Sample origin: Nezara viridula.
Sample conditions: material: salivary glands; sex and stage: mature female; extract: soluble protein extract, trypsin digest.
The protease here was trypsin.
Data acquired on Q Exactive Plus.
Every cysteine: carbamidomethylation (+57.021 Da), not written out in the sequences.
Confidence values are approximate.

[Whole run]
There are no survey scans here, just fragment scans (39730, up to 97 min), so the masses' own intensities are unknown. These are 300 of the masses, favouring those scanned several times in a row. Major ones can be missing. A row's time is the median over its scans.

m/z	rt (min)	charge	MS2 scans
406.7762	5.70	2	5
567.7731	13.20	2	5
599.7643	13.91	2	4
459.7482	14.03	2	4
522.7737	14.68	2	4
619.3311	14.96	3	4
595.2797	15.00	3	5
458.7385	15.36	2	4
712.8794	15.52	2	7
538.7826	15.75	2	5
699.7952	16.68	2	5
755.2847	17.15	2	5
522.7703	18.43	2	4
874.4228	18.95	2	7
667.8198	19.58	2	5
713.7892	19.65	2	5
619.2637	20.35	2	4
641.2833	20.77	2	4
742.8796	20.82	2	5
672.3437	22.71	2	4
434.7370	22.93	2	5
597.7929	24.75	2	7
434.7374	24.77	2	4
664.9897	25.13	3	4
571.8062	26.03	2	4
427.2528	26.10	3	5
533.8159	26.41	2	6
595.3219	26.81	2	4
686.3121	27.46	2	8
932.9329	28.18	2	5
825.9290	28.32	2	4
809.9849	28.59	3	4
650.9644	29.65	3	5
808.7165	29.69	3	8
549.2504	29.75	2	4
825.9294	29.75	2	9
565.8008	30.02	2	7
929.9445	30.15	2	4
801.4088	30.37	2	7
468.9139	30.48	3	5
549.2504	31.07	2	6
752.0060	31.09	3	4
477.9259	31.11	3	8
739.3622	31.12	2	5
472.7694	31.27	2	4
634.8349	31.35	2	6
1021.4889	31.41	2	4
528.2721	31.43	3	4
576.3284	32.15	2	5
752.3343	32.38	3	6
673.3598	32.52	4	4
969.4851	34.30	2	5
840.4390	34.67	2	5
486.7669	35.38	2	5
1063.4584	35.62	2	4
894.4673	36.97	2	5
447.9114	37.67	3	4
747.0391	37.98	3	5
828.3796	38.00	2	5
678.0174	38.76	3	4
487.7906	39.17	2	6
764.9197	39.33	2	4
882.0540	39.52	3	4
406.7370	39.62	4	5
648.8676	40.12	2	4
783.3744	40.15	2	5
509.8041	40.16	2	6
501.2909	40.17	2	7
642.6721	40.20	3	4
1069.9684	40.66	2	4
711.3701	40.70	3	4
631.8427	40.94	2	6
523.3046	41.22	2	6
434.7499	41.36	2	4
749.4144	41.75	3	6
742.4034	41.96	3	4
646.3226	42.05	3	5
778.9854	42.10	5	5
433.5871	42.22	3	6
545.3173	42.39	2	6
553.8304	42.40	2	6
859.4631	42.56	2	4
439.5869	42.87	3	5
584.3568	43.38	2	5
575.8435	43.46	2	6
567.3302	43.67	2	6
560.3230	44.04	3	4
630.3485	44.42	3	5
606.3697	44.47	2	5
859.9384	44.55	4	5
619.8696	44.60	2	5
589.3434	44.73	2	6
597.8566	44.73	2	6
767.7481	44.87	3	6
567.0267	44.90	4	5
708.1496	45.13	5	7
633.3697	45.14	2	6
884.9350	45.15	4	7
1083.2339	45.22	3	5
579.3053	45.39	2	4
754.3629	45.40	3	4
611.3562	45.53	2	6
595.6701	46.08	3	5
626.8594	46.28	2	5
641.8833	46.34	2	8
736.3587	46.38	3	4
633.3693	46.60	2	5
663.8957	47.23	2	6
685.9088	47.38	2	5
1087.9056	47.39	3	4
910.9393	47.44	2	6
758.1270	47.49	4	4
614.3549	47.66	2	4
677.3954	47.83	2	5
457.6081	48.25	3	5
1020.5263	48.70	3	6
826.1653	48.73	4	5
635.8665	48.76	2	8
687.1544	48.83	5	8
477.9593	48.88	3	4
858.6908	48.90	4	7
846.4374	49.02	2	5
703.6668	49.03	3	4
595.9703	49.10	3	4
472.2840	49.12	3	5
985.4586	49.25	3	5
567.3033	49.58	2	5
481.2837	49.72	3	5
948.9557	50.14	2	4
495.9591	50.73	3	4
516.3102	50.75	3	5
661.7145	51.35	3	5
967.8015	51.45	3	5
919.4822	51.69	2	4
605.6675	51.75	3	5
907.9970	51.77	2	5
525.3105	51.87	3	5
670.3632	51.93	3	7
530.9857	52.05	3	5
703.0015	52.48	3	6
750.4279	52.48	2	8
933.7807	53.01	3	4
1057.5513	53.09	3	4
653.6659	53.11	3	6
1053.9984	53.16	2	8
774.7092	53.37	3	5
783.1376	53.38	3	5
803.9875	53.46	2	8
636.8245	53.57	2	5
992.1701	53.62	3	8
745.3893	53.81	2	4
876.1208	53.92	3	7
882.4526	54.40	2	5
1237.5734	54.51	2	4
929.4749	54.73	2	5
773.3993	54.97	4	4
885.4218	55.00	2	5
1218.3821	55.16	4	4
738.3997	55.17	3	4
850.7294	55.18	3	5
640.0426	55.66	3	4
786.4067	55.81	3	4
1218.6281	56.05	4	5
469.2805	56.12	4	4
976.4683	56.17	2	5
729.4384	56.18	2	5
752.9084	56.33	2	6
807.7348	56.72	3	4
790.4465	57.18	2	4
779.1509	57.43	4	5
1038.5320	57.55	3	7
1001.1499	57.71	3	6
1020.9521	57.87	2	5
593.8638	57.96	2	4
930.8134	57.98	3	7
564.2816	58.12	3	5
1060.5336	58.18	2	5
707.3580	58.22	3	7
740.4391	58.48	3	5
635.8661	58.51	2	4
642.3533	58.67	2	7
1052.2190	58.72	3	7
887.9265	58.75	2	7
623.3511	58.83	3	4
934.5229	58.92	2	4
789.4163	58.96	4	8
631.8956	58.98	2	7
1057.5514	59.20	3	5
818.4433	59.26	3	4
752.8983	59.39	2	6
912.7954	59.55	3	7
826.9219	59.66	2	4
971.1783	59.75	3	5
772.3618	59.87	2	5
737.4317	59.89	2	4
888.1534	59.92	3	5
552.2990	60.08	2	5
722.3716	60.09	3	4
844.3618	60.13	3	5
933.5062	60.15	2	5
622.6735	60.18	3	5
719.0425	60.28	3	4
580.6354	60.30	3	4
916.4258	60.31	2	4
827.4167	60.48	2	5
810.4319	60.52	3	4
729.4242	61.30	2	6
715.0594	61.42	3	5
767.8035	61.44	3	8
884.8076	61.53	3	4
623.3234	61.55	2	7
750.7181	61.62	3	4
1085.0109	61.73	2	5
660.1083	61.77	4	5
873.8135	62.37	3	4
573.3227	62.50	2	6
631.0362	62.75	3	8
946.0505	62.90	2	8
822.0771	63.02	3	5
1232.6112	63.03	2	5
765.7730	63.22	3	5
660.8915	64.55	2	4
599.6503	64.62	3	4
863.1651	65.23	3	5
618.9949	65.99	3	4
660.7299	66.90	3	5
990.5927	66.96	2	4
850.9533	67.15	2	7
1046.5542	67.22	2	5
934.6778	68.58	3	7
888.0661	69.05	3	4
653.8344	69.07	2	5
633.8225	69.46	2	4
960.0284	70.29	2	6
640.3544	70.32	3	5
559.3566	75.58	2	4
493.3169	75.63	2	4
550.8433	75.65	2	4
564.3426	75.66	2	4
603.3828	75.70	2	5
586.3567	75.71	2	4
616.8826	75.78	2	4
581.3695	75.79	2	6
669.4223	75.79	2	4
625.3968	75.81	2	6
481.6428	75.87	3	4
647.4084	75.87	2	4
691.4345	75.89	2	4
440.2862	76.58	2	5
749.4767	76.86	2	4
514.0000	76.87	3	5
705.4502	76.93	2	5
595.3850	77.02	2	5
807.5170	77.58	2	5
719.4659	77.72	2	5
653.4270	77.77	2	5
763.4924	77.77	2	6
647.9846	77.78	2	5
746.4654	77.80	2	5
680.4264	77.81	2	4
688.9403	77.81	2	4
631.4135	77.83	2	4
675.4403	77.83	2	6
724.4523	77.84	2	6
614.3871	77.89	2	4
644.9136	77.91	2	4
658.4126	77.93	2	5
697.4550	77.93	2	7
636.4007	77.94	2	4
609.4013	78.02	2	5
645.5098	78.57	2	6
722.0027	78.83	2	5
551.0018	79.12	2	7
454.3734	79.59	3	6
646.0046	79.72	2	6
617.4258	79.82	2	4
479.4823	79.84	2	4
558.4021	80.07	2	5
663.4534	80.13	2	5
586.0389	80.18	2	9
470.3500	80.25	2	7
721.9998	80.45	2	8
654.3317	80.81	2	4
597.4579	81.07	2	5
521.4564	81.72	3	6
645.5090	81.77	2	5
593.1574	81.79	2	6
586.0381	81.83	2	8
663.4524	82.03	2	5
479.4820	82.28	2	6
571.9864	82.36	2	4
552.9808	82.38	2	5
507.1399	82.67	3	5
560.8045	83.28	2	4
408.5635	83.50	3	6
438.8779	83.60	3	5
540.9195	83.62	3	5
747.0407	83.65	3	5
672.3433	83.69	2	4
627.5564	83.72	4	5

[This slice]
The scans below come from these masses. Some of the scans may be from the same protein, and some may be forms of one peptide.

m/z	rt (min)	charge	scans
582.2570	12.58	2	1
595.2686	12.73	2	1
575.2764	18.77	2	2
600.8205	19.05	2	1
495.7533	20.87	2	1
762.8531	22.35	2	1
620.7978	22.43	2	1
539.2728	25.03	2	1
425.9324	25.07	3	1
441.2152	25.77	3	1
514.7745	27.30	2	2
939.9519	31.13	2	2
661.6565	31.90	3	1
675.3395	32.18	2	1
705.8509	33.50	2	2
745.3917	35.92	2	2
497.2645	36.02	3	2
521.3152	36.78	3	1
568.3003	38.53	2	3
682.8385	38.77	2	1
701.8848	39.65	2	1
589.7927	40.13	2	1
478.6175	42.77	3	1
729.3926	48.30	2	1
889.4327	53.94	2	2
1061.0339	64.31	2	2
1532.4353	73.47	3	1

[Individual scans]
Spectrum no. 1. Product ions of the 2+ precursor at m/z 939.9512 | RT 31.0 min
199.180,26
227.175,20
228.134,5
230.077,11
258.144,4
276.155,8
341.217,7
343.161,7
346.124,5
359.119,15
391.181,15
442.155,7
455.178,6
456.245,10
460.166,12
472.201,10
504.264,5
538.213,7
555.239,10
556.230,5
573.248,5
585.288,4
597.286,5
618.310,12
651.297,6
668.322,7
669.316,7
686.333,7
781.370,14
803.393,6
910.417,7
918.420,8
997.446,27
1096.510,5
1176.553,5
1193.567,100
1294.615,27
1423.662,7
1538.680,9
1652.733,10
Peak annotations:
* 199.180 = a2
* 227.175 = b2
* 228.134 = internal LN
* 230.077 = internal ND
* 258.144 = y2-18
* 276.155 = y2
* 341.217 = b3
* 343.161 = internal LND
* 346.124 = internal DET
* 359.119 = internal NDE
* 391.181 = y3
* 456.245 = b4
* 460.166 = internal NDET
* 472.201 = internal LNDE
* 504.264 = y4
* 585.288 = b5
* 597.286 = y10^2
* 618.310 = y5
* 668.322 = b6-18
* 686.333 = b6
* 781.370 = y6
* 910.417 = y7
* 997.446 = y8
* 1096.510 = y9
* 1193.567 = y10
* 1294.615 = y11
* 1423.662 = y12
* 1538.680 = y13
* 1652.733 = y14
Top candidate: ILNDETPVSEYNIDEK
Probability: 0.99

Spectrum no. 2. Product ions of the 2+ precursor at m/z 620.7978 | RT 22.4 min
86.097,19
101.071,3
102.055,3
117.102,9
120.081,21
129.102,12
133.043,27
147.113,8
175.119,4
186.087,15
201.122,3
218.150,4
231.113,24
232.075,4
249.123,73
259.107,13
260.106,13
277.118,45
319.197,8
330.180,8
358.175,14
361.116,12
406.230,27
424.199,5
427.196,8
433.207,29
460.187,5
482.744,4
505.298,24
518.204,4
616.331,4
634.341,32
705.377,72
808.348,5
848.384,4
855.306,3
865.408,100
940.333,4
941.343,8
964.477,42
Peak annotations:
* 102.055 = a1
* 120.081 = immonium F
* 129.102 = y1-18
* 133.043 = immonium C(cam)
* 147.113 = y1
* 201.122 = y2-17
* 218.150 = y2
* 232.075 = internal CA
* 249.123 = a2
* 259.107 = b2-18
* 260.106 = internal VC
* 277.118 = b2
* 319.197 = y3
* 358.175 = b3-18
* 361.116 = internal CAE
* 406.230 = y4
* 424.199 = y8-18^2
* 433.207 = y8^2
* 460.187 = internal VCAE
* 482.744 = y9^2
* 505.298 = y5
* 518.204 = b4-18
* 616.331 = y6-18
* 634.341 = y6
* 705.377 = y7
* 848.384 = y8-17
* 865.408 = y8
* 964.477 = y9
Top candidate: EFVCAEVSTAK
Probability: 0.99

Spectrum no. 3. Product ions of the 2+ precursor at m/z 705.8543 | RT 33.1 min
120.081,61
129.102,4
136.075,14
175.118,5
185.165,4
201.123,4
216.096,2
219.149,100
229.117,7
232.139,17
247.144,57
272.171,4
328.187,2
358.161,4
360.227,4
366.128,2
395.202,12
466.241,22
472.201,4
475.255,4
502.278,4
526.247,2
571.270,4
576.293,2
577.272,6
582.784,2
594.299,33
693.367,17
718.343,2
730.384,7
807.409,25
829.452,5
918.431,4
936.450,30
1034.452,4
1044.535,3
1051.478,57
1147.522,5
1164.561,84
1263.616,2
Peak annotations:
* 120.081 = immonium F
* 136.075 = immonium Y
* 175.118 = y1
* 201.123 = internal LD-28
* 219.149 = a2
* 229.117 = internal LD
* 232.139 = y2
* 247.144 = b2
* 328.187 = internal VLD
* 358.161 = internal LDE
* 360.227 = b3
* 395.202 = y3
* 466.241 = y4
* 472.201 = internal LDEN
* 475.255 = b4
* 526.247 = y9^2
* 577.272 = y5-17
* 582.784 = y10^2
* 594.299 = y5
* 693.367 = y6
* 718.343 = b6
* 807.409 = y7
* 936.450 = y8
* 1034.452 = y9-17
* 1051.478 = y9
* 1164.561 = y10
Top candidate: FVLDENVQAYGR
Probability: 0.99

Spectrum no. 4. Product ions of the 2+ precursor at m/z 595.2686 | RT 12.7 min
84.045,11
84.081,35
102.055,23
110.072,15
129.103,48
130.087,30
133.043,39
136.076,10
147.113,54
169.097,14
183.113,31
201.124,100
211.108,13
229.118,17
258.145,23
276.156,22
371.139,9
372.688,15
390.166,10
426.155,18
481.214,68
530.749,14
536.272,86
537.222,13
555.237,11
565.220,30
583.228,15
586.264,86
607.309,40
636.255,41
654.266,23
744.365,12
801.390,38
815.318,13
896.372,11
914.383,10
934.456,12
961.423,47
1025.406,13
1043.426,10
Peak annotations:
* 84.045 = immonium E-18
* 84.081 = immonium K-17
* 102.055 = a1
* 110.072 = immonium H
* 129.103 = y1-18
* 130.087 = y1-17
* 133.043 = immonium C(cam)
* 136.076 = immonium Y
* 147.113 = y1
* 169.097 = internal AP
* 201.124 = a2
* 211.108 = b2-18
* 229.118 = b2
* 258.145 = y2-18
* 276.156 = y2
* 371.139 = b3-18
* 372.688 = y6^2
* 390.166 = internal PYE
* 426.155 = internal CGHA
* 481.214 = y8^2
* 530.749 = y9^2
* 536.272 = y4
* 555.237 = a5
* 565.220 = b5-18
* 583.228 = b5
* 586.264 = p-18^2
* 607.309 = y5
* 636.255 = b6-18
* 654.266 = b6
* 744.365 = y6
* 801.390 = y7
* 896.372 = b8-18
* 914.383 = b8
* 961.423 = y8
* 1043.426 = b9
Top candidate: EVCGHAPYEK
Probability: 0.99

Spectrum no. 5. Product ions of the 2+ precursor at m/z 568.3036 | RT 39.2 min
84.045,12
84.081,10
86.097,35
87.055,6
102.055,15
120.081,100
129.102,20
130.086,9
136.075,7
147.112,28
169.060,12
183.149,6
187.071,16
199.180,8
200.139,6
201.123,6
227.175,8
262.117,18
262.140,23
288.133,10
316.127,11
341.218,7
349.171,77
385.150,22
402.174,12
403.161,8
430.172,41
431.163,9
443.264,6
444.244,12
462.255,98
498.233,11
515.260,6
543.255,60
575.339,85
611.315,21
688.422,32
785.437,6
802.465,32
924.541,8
Peak annotations:
* 84.045 = immonium E-18
* 84.081 = immonium K-17
* 86.097 = immonium L/I
* 87.055 = immonium N
* 102.055 = a1
* 120.081 = immonium F
* 129.102 = y1-18
* 130.086 = y1-17
* 147.112 = y1
* 169.060 = b2-18
* 187.071 = b2
* 199.180 = internal LI-28
* 201.123 = internal LS
* 227.175 = internal LI
* 262.117 = internal FN
* 262.140 = y2
* 316.127 = b3-18
* 341.218 = internal NLI
* 349.171 = y3
* 430.172 = b4-18
* 444.244 = y4-18
* 462.255 = y4
* 543.255 = b5-18
* 575.339 = y5
* 688.422 = y6
* 785.437 = y7-17
* 802.465 = y7
Top candidate: EGFNLILSDK
Probability: 0.99

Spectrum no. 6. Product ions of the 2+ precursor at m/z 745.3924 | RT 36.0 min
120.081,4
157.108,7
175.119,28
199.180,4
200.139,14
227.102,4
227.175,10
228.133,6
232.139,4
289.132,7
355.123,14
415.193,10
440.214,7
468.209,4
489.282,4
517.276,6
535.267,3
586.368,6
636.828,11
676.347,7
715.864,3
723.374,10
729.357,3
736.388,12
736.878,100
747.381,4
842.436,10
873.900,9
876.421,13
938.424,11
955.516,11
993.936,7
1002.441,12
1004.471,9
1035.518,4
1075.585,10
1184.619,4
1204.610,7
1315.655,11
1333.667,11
Peak annotations:
* 157.108 = y1-18
* 175.119 = y1
* 199.180 = internal IL-28
* 200.139 = internal NI-28
* 227.175 = internal IL
* 228.133 = internal NI
* 289.132 = y2-17
* 415.193 = b3
* 535.267 = y4
* 729.357 = b6
* 736.388 = p-18^2
* 736.878 = p-17^2
* 842.436 = b7
* 955.516 = b8
* 1075.585 = y9
* 1184.619 = b10
* 1315.655 = b11
* 1333.667 = y11
Top candidate: REELSNILTQMR
Probability: 0.99

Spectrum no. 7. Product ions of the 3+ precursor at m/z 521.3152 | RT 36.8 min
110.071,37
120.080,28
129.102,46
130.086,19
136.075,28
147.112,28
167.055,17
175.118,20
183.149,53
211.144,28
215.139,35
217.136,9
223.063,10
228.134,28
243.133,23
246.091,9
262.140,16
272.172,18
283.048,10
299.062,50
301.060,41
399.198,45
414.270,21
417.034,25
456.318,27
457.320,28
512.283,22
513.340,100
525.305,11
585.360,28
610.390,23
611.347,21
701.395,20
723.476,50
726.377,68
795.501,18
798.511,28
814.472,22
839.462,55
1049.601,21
Peak annotations:
* 110.071 = immonium H
* 129.102 = y1-18
* 130.086 = y1-17
* 147.112 = y1
* 183.149 = internal PI-28
* 211.144 = internal PI
* 262.140 = y2
* 399.198 = y3
* 414.270 = b4
* 512.283 = y4
* 513.340 = b5
* 525.305 = y9^2
* 610.390 = b6
* 611.347 = y5
* 723.476 = b7
* 726.377 = y6
* 839.462 = y7
* 1049.601 = y9
Top candidate: KSVVVPIIDVIHDK
Probability: 0.99

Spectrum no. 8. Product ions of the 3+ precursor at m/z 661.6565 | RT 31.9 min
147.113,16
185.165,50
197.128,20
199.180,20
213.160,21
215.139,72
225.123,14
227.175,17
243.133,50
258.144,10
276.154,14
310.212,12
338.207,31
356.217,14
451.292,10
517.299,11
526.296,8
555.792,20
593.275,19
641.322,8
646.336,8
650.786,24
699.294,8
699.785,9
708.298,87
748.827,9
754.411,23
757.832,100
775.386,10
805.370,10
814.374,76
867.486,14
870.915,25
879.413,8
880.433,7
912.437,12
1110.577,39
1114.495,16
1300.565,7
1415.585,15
Peak annotations:
* 147.113 = y1
* 185.165 = internal LV-28
* 199.180 = internal LI-28
* 213.160 = internal LV
* 215.139 = a2
* 225.123 = b2-18
* 227.175 = internal LI
* 243.133 = b2
* 258.144 = y2-18
* 276.154 = y2
* 338.207 = b3-18
* 356.217 = b3
* 451.292 = b4-18
* 517.299 = y4
* 593.275 = y10^2
* 646.336 = y5
* 650.786 = y11^2
* 699.294 = y12-18^2
* 699.785 = y12-17^2
* 708.298 = y12^2
* 748.827 = y13-18^2
* 757.832 = y13^2
* 775.386 = y6
* 805.370 = y14-18^2
* 814.374 = y14^2
* 870.915 = y15^2
* 912.437 = y7
* 1114.495 = y9
* 1300.565 = y11
* 1415.585 = y12
Top candidate: ELILVDDASDHEELQEK
Probability: 0.99

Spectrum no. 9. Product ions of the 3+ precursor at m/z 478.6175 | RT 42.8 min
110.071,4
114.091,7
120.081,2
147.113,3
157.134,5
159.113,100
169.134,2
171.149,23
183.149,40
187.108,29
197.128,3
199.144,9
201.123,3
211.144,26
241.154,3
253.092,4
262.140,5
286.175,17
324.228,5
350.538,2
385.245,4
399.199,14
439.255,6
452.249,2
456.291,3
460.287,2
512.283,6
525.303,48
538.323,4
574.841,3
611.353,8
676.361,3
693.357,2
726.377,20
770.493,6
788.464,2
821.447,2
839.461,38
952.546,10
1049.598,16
Against scan 7, this peptide measures about 128.09 Da lighter. Shared peaks include scan 7's y2, y3, y4, y5, y6, y7, y9 and y9^2. Shifted by that mass: that scan's b4 to 286.175 (b3 here), b5 to 385.245 (b4 here).
Peak annotations:
* 110.071 = immonium H
* 147.113 = y1
* 159.113 = a2
* 169.134 = internal VP-28
* 171.149 = internal VV-28
* 183.149 = internal PI-28
* 187.108 = b2
* 197.128 = internal VP
* 199.144 = internal VV
* 211.144 = internal PI
* 253.092 = internal HD
* 262.140 = y2
* 286.175 = b3
* 324.228 = internal PII
* 385.245 = b4
* 399.199 = y3
* 439.255 = internal PIID
* 512.283 = y4
* 525.303 = y9^2
* 538.323 = internal PIIDV
* 574.841 = y10^2
* 611.353 = y5
* 726.377 = y6
* 821.447 = y7-18
* 839.461 = y7
* 952.546 = y8
* 1049.598 = y9
Top candidate: SVVVPIIDVIHDK
Probability: 0.99

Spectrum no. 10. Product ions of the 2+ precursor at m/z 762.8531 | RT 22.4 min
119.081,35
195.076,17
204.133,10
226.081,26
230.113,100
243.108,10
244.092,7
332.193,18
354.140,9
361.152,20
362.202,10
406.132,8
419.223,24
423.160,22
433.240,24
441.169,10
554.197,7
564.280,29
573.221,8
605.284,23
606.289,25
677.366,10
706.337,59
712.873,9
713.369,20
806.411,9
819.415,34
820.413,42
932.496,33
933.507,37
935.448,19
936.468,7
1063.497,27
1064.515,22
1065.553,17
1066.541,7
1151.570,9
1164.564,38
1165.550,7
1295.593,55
Peak annotations:
* 230.113 = b2
* 361.152 = b3
* 362.202 = y3
* 433.240 = y4
* 564.280 = y5
* 677.366 = y6
* 806.411 = y7
* 935.448 = y8
* 1063.497 = y9
* 1164.564 = y10
* 1295.593 = y11
Top candidate: TQMTQEEIMANTK
Probability: 0.99

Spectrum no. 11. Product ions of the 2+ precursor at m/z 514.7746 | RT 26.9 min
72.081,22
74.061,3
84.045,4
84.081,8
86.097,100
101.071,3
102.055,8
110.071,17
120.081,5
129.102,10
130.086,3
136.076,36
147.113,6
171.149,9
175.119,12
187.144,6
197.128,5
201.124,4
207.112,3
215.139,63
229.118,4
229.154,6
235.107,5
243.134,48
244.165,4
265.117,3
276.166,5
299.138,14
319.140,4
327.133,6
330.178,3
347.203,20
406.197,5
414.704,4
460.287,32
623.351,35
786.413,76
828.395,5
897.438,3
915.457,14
Peak annotations:
* 74.061 = immonium T
* 84.045 = immonium E-18
* 86.097 = immonium L/I
* 102.055 = immonium E
* 136.076 = immonium Y
* 175.119 = y1
* 215.139 = a2
* 243.134 = b2
* 276.166 = y2
* 299.138 = internal YY-28
* 327.133 = internal YY
* 330.178 = y3-17
* 347.203 = y3
* 406.197 = b3
* 460.287 = y4
* 623.351 = y5
* 786.413 = y6
* 897.438 = y7-18
* 915.457 = y7
Top candidate: LEYYIATR
Probability: 0.99

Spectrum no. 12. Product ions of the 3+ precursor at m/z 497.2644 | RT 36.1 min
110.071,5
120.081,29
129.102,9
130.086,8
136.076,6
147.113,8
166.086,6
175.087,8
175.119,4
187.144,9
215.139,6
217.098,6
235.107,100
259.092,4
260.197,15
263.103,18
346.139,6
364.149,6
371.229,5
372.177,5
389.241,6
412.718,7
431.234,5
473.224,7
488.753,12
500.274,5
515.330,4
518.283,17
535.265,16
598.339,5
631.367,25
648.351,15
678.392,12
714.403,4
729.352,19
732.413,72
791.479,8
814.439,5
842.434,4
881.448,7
Same neutral mass as scan 6, at another charge and at about the same time. Recurring here: scan 6's b6, b7, y1 and y4.
Peak annotations:
* 175.119 = y1
* 412.718 = b7-18^2
* 535.265 = y4
* 648.351 = y5
* 729.352 = b6
* 814.439 = a7
* 842.434 = b7
Top candidate: REELSNILTQMR
Probability: 0.90
Probable second peptide in the scan: DFTLEELK, charge 2, m/z 497.76; its peaks: y1 147.113, y2 260.197, b2 263.103, b3 364.149, y3 389.241, y4 518.283, y5 631.367, y6 732.413

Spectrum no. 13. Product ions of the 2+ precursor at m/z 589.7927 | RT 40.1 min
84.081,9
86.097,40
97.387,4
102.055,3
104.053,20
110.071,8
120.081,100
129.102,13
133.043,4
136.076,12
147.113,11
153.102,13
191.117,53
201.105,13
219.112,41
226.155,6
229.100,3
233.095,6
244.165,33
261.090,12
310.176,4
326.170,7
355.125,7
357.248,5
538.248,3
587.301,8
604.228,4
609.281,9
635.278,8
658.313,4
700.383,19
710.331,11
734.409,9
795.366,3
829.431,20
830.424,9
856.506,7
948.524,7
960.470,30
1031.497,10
Peak annotations:
* 84.081 = immonium K-17
* 86.097 = immonium L/I
* 102.055 = immonium E
* 104.053 = immonium M
* 120.081 = immonium F
* 129.102 = y1-18
* 147.113 = y1
* 191.117 = a2
* 201.105 = b2-18
* 219.112 = b2
* 226.155 = y2-18
* 233.095 = internal ME-28
* 244.165 = y2
* 261.090 = internal ME
* 326.170 = internal DLP
* 357.248 = y3
* 587.301 = y5
* 700.383 = y6
* 829.431 = y7
* 960.470 = y8
* 1031.497 = y9
Top candidate: FAMELDDLPK
Probability: 0.99

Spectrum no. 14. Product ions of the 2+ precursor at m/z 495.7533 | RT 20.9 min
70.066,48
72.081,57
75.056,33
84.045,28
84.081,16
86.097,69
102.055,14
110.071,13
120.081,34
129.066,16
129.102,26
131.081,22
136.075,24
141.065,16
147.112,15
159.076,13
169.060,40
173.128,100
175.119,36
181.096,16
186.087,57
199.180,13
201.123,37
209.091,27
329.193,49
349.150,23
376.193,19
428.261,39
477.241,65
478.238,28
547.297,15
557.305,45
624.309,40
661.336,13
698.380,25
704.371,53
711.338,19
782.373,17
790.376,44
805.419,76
Peak annotations:
* 70.066 = immonium P
* 72.081 = immonium V
* 84.045 = immonium E-18
* 102.055 = immonium E
* 120.081 = immonium F
* 169.060 = b2-17
* 175.119 = y1
* 186.087 = b2
* 329.193 = y3
* 428.261 = y4
* 557.305 = y5
* 704.371 = y6
* 805.419 = y7
Top candidate: GQTFEVGPR
Probability: 0.99

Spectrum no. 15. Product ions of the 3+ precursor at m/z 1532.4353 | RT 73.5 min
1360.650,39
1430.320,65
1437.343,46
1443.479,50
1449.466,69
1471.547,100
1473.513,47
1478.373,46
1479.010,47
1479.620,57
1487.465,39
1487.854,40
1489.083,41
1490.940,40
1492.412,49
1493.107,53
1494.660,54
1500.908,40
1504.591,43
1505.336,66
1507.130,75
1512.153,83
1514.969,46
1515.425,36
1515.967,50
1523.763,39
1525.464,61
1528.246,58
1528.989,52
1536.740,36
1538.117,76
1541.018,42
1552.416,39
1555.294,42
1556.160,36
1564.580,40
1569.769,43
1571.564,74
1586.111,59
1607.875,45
Peak annotations: no ion series assigned
Top candidate: unidentified

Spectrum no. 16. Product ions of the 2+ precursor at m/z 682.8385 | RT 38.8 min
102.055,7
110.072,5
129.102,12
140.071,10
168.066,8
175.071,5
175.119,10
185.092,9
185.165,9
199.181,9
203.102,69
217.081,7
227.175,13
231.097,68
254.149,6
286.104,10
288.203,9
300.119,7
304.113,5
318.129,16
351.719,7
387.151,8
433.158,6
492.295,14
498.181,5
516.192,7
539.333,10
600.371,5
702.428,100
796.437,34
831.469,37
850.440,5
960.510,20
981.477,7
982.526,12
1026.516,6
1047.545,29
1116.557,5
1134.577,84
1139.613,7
Peak annotations:
* 102.055 = immonium E
* 175.071 = internal SS
* 175.119 = y1
* 203.102 = a2
* 217.081 = internal ES
* 231.097 = b2
* 286.104 = internal ESS-18
* 288.203 = y2
* 300.119 = b3-18
* 304.113 = internal ESS
* 318.129 = b3
* 351.719 = y6^2
* 387.151 = b4-18
* 433.158 = internal ESSE
* 492.295 = y4
* 516.192 = b5-18
* 702.428 = y6
* 831.469 = y7
* 960.510 = y8
* 1047.545 = y9
* 1116.557 = y10-18
* 1134.577 = y10
Top candidate: TESSEEPLGFLR
Probability: 0.99

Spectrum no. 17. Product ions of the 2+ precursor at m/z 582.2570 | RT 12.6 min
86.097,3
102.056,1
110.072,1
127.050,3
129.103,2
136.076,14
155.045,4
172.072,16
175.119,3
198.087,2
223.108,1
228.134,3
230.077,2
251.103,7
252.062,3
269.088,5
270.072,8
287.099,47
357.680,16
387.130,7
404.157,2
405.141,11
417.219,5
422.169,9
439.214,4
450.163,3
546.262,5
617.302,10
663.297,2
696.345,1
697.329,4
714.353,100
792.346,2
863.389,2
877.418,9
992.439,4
Peak annotations:
* 102.056 = immonium E
* 136.076 = immonium Y
* 155.045 = b2-17
* 172.072 = b2
* 175.119 = y1
* 230.077 = internal ND
* 269.088 = b3-18
* 270.072 = b3-17
* 287.099 = b3
* 357.680 = y6^2
* 417.219 = y3
* 422.169 = a4
* 439.214 = y7^2
* 450.163 = b4
* 546.262 = y4
* 617.302 = y5
* 696.345 = y6-18
* 697.329 = y6-17
* 714.353 = y6
* 877.418 = y7
* 992.439 = y8
Top candidate: GNDYPAENQR
Probability: 0.99

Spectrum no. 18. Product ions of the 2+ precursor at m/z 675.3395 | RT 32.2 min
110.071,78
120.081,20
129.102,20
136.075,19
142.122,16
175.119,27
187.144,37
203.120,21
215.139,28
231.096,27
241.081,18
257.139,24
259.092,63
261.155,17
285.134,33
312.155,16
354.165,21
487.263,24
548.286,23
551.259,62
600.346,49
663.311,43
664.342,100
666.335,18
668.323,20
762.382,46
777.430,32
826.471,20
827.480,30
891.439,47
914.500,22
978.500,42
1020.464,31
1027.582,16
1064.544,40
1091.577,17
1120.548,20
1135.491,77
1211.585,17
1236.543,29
Peak annotations:
* 175.119 = y1
* 231.096 = a2
* 241.081 = b2-18
* 259.092 = b2
* 354.165 = b3-18
* 487.263 = y4-64
* 551.259 = y4
* 600.346 = y5-64
* 664.342 = y5
* 666.335 = p-18^2
* 668.323 = b6-18
* 777.430 = y6
* 914.500 = y8-64
* 978.500 = y8
* 1027.582 = y9-64
* 1091.577 = y9
Top candidate: EELSNILTQM[Oxidation]R
Probability: 0.99

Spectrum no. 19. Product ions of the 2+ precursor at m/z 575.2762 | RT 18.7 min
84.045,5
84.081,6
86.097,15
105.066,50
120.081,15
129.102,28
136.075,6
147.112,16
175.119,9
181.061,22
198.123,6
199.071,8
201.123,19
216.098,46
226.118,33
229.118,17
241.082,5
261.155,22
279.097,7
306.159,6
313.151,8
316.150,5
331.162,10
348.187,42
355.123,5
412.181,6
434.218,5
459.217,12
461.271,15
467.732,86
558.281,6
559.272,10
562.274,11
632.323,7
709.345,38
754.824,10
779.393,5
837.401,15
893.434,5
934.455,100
Peak annotations:
* 84.045 = immonium Q-17
* 120.081 = immonium F
* 175.119 = y1
* 198.123 = internal QP-28
* 199.071 = b2-17
* 216.098 = b2
* 226.118 = internal QP
* 306.159 = y2
* 313.151 = b3
* 434.218 = y3
* 459.217 = y7-17^2
* 467.732 = y7^2
* 562.274 = y4
* 709.345 = y5
* 837.401 = y6
* 934.455 = y7
Top candidate: SQPQFQQMR
Probability: 0.99

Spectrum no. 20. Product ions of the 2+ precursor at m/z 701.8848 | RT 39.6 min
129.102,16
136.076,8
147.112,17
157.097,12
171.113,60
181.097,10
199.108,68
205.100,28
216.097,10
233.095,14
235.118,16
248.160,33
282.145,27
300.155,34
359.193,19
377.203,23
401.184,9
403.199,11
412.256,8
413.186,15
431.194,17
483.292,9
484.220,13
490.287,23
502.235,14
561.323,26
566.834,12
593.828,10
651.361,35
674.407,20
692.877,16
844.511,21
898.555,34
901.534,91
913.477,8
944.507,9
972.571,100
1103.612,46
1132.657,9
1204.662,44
Peak annotations:
* 129.102 = y1-18
* 147.112 = y1
* 171.113 = a2
* 181.097 = b2-18
* 199.108 = b2
* 205.100 = internal TM-28
* 233.095 = internal TM
* 248.160 = y2
* 282.145 = b3-18
* 300.155 = b3
* 359.193 = y3-18
* 377.203 = y3
* 401.184 = internal PTMA
* 403.199 = a4
* 413.186 = b4-18
* 431.194 = b4
* 484.220 = b5-18
* 490.287 = y4
* 502.235 = b5
* 561.323 = y5
* 593.828 = y12-18^2
* 651.361 = y13^2
* 674.407 = y6
* 692.877 = p-18^2
* 844.511 = y8
* 901.534 = y9
* 913.477 = b10
* 972.571 = y10
* 1103.612 = y11
* 1204.662 = y12
Top candidate: TPTMAGGLLAIETK
Probability: 0.99

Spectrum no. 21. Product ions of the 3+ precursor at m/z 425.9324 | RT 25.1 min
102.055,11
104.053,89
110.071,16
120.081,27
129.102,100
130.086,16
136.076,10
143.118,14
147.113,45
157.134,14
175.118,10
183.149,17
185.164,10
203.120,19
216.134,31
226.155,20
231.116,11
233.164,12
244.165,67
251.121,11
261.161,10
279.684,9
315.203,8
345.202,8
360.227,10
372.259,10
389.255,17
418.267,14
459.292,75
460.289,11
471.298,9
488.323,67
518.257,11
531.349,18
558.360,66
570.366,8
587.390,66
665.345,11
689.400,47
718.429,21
Peak annotations:
* 104.053 = immonium M
* 120.081 = immonium F
* 129.102 = y1-18
* 130.086 = y1-17
* 147.113 = y1
* 203.120 = internal VM-28
* 216.134 = internal SK
* 226.155 = y2-18
* 231.116 = internal VM
* 233.164 = internal FI-28
* 244.165 = y2
* 261.161 = internal FI
* 279.684 = y5^2
* 315.203 = internal VSK
* 345.202 = y6^2
* 360.227 = internal FIV
* 372.259 = y3
* 389.255 = b3
* 459.292 = y4
* 471.298 = b4-17
* 488.323 = b4
* 558.360 = y5
* 570.366 = b5-17
* 587.390 = b5
* 689.400 = y6
* 718.429 = b6
Top candidate: KFIVVMVSKPK
Probability: 0.99

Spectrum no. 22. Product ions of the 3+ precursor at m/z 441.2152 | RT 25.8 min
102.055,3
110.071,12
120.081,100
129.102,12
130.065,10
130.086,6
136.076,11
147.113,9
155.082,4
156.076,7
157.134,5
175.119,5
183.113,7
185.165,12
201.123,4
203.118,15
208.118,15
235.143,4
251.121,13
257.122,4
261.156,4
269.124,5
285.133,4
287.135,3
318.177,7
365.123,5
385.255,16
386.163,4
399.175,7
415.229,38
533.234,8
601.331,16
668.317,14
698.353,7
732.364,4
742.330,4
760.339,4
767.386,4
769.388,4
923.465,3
Peak annotations:
* 110.071 = immonium H
* 120.081 = immonium F
* 129.102 = y1-18
* 130.086 = y1-17
* 136.076 = immonium Y
* 147.113 = y1
* 155.082 = internal PG
* 208.118 = y4^2
* 261.156 = y2
* 269.124 = internal PGN
* 285.133 = internal FH
* 318.177 = y3
* 399.175 = b3
* 415.229 = y4
* 742.330 = b6-18
* 760.339 = b6
* 923.465 = y8
Top candidate: NFHPYTFPGNK
Probability: 0.99

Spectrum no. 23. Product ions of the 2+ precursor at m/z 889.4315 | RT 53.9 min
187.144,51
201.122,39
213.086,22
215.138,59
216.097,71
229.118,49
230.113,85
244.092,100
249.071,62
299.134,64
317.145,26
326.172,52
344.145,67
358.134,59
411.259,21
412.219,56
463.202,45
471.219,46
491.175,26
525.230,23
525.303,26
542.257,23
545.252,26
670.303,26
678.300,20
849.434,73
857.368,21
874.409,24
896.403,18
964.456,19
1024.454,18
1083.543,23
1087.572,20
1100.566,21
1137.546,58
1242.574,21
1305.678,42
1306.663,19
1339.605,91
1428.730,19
Peak annotations:
* 216.097 = a2
* 244.092 = b2
* 249.071 = y2
* 299.134 = internal SQT-18
* 317.145 = internal SQT
* 344.145 = y3-18
* 358.134 = b3
* 463.202 = y4
* 471.219 = b4
* 525.230 = b5-17
* 542.257 = b5
* 678.300 = y6
* 857.368 = b8-17
* 874.409 = b8
* 1083.543 = b10-17
* 1100.566 = b10
Top candidate: NENLAANFLLSQTLDD
Probability: 0.99

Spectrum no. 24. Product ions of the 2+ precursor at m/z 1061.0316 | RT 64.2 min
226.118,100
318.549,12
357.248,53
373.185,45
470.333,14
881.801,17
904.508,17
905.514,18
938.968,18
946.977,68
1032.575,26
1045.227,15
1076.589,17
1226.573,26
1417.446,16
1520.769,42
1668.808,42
Peak annotations:
* 226.118 = internal PQ
* 357.248 = y3
* 373.185 = internal PQF
* 470.333 = y4
* 904.508 = y8
* 905.514 = y8+i
* 946.977 = y16^2
* 1032.575 = y9
* 1520.769 = y13
Top candidate: DLPQFMDEIQTFGELPLK
Probability: 0.90

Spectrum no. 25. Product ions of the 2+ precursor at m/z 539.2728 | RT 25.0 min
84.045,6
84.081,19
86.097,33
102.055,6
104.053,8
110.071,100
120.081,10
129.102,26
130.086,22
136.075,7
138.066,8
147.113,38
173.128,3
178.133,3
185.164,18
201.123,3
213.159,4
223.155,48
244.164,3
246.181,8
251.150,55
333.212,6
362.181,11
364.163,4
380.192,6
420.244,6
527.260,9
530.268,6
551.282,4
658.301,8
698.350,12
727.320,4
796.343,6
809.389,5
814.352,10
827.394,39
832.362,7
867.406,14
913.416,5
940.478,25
Peak annotations:
* 84.045 = immonium E-18
* 84.081 = immonium K-17
* 86.097 = immonium L/I
* 102.055 = immonium E
* 104.053 = immonium M
* 110.071 = immonium H
* 120.081 = immonium F
* 129.102 = y1-18
* 130.086 = y1-17
* 147.113 = y1
* 223.155 = a2
* 246.181 = y2
* 251.150 = b2
* 333.212 = y3
* 362.181 = b3-18
* 364.163 = b6-18^2
* 380.192 = b3
* 420.244 = y4
* 527.260 = b4
* 530.268 = p-18^2
* 551.282 = y5
* 658.301 = b5
* 698.350 = y6
* 727.320 = b6-18
* 809.389 = y7-18
* 814.352 = b7-18
* 827.394 = y7
* 832.362 = b7
* 913.416 = b8-18
* 940.478 = y8
Top candidate: HLEFMSSVK
Probability: 0.99

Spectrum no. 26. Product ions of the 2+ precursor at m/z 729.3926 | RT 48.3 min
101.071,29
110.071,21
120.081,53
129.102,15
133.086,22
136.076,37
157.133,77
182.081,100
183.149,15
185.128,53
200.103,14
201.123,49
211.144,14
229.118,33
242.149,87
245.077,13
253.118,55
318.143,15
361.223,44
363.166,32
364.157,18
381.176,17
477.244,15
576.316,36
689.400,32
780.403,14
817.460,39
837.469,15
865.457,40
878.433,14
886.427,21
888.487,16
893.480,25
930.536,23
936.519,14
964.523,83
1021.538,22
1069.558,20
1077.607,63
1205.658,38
Peak annotations:
* 101.071 = immonium Q
* 110.071 = immonium H
* 120.081 = immonium F
* 136.076 = immonium Y
* 157.133 = a2
* 182.081 = y1
* 185.128 = b2
* 200.103 = internal QA
* 242.149 = b3
* 253.118 = y2
* 363.166 = y3-18
* 381.176 = y3
* 477.244 = internal PEHL
* 576.316 = internal PEHLV
* 689.400 = internal PEHLVI
* 865.457 = b8
* 964.523 = b9
* 1069.558 = y9
* 1077.607 = b10
* 1205.658 = b11
Top candidate: ALGFPEHLVIQAY
Probability: 0.99

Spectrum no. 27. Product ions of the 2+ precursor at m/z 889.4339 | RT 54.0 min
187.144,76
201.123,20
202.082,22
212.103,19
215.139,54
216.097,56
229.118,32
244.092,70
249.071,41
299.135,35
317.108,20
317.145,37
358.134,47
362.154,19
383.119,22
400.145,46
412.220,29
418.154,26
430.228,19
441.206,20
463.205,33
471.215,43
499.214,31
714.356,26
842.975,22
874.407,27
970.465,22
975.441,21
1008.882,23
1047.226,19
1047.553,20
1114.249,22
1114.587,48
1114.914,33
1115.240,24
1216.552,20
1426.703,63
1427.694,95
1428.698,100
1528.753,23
Same precursor as scan 23 and at about the same time. The peaks in common include that scan's b2, b3, b4, b8, y2 and y4.
Peak annotations:
* 216.097 = a2
* 244.092 = b2
* 249.071 = y2
* 299.135 = internal SQT-18
* 317.145 = internal SQT
* 358.134 = b3
* 362.154 = y3
* 430.228 = internal LSQT
* 463.205 = y4
* 471.215 = b4
* 874.407 = b8
* 970.465 = b9-17
Top candidate: NENLAANFLLSQTLDD
Probability: 0.90

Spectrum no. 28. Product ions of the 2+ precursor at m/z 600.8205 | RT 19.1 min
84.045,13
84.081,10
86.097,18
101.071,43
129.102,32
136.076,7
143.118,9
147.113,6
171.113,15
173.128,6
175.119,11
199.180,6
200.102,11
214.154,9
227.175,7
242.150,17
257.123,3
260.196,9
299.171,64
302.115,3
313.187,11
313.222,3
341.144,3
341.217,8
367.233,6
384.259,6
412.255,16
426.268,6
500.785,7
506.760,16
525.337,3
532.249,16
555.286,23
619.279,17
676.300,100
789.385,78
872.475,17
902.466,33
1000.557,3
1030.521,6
Peak annotations:
* 84.045 = immonium E-18
* 86.097 = immonium L/I
* 101.071 = immonium Q
* 143.118 = a2
* 171.113 = b2
* 175.119 = y1
* 199.180 = internal IL-28
* 200.102 = internal AQ
* 214.154 = internal QI-28
* 227.175 = internal IL
* 242.150 = internal QI
* 299.171 = b3
* 313.187 = internal AQI
* 384.259 = a4
* 412.255 = b4
* 426.268 = internal AQIL
* 506.760 = y10-18^2
* 525.337 = b5
* 532.249 = y5
* 619.279 = y6
* 676.300 = y7
* 789.385 = y8
* 902.466 = y9
* 1030.521 = y10
Top candidate: VAQILGSGGNER
Probability: 0.99

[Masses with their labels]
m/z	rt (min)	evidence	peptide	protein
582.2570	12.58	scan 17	GNDYPAENQR	UV excision repair protein RAD23 (A0A9P0H5P4)
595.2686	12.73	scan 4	EVCGHAPYEK	60S ribosomal protein L36 (A0A9P0MU51)
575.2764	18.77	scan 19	SQPQFQQMR	UV excision repair protein RAD23 (A0A9P0H5P4)
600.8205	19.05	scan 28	VAQILGSGGNER	Kinesin light chain (A0A9P0HFL3)
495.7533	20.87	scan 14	GQTFEVGPR	Mitogen-activated protein kinase 1 (A0A9P0HDY2)
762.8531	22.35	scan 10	TQMTQEEIMANTK	Kinesin light chain (A0A9P0HFL3)
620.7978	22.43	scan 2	EFVCAEVSTAK	Polypeptide N-acetylgalactosaminyltransferase (A0A9P0MP76)
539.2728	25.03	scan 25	HLEFMSSVK	Kinesin light chain (A0A9P0HFL3)
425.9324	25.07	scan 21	KFIVVMVSKPK	UV excision repair protein RAD23 (A0A9P0H5P4)
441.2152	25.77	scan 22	NFHPYTFPGNK	Polypeptide N-acetylgalactosaminyltransferase (A0A9P0MP76)
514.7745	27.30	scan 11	LEYYIATR	Polypeptide N-acetylgalactosaminyltransferase (A0A9P0MP76)
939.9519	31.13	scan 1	ILNDETPVSEYNIDEK	UV excision repair protein RAD23 (A0A9P0H5P4)
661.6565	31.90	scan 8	ELILVDDASDHEELQEK	Polypeptide N-acetylgalactosaminyltransferase (A0A9P0MP76)
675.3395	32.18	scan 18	EELSNILTQM[Oxidation]R	60S ribosomal protein L36 (A0A9P0MU51)
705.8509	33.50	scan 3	FVLDENVQAYGR	Polypeptide N-acetylgalactosaminyltransferase (A0A9P0MP76)
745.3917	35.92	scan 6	REELSNILTQMR	60S ribosomal protein L36 (A0A9P0MU51)
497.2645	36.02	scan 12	REELSNILTQMR	60S ribosomal protein L36 (A0A9P0MU51)
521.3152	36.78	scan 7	KSVVVPIIDVIHDK	Polypeptide N-acetylgalactosaminyltransferase (A0A9P0MP76)
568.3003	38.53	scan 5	EGFNLILSDK	Polypeptide N-acetylgalactosaminyltransferase (A0A9P0MP76)
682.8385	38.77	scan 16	TESSEEPLGFLR	UV excision repair protein RAD23 (A0A9P0H5P4)
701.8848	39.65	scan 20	TPTMAGGLLAIETK	Polypeptide N-acetylgalactosaminyltransferase (A0A9P0MP76)
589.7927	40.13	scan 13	FAMELDDLPK	Mitogen-activated protein kinase 1 (A0A9P0HDY2)
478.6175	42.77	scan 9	SVVVPIIDVIHDK	Polypeptide N-acetylgalactosaminyltransferase (A0A9P0MP76)
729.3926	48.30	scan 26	ALGFPEHLVIQAY	UV excision repair protein RAD23 (A0A9P0H5P4)
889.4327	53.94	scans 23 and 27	NENLAANFLLSQTLDD	UV excision repair protein RAD23 (A0A9P0H5P4)
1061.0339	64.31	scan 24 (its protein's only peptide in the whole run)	DLPQFMDEIQTFGELPLK	Enoyl-CoA delta isomerase 2, mitochondrial (A0A9P0MNU5) (rests on one peptide)
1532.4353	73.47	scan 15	not assigned	-

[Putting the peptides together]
- Scans 1, 16, 17, 19, 21, 23, 26 and 27: 7 peptides of UV excision repair protein RAD23 (NEZAVI_LOCUS6097, A0A9P0H5P4). These scans cover residues 35-44, 51-77, 194-214, 302-314 and 320-335 of its 335 residues.
- Scans 2, 3, 5, 7, 8, 9, 11, 20 and 22: 9 peptides of Polypeptide N-acetylgalactosaminyltransferase (NEZAVI_LOCUS9235, A0A9P0MP76). These scans cover residues 101-110, 169-193, 251-264, 310-323, 370-380, 444-455 and 504-514 of its 577 residues.
- Scans 4, 6, 12 and 18: 3 peptides of 60S ribosomal protein L36 (NEZAVI_LOCUS12939, A0A9P0MU51). These scans cover residues 58-67 and 99-110 of its 117 residues.
- Scans 10, 25 and 28: 3 peptides of Kinesin light chain (NEZAVI_LOCUS10150, A0A9P0HFL3). These scans cover residues 20-32, 154-162 and 528-539 of its 616 residues.
- Scans 13 and 14: 2 peptides of Mitogen-activated protein kinase 1 (NEZAVI_LOCUS9279, A0A9P0HDY2). These scans cover residues 17-25 and 332-341 of its 362 residues.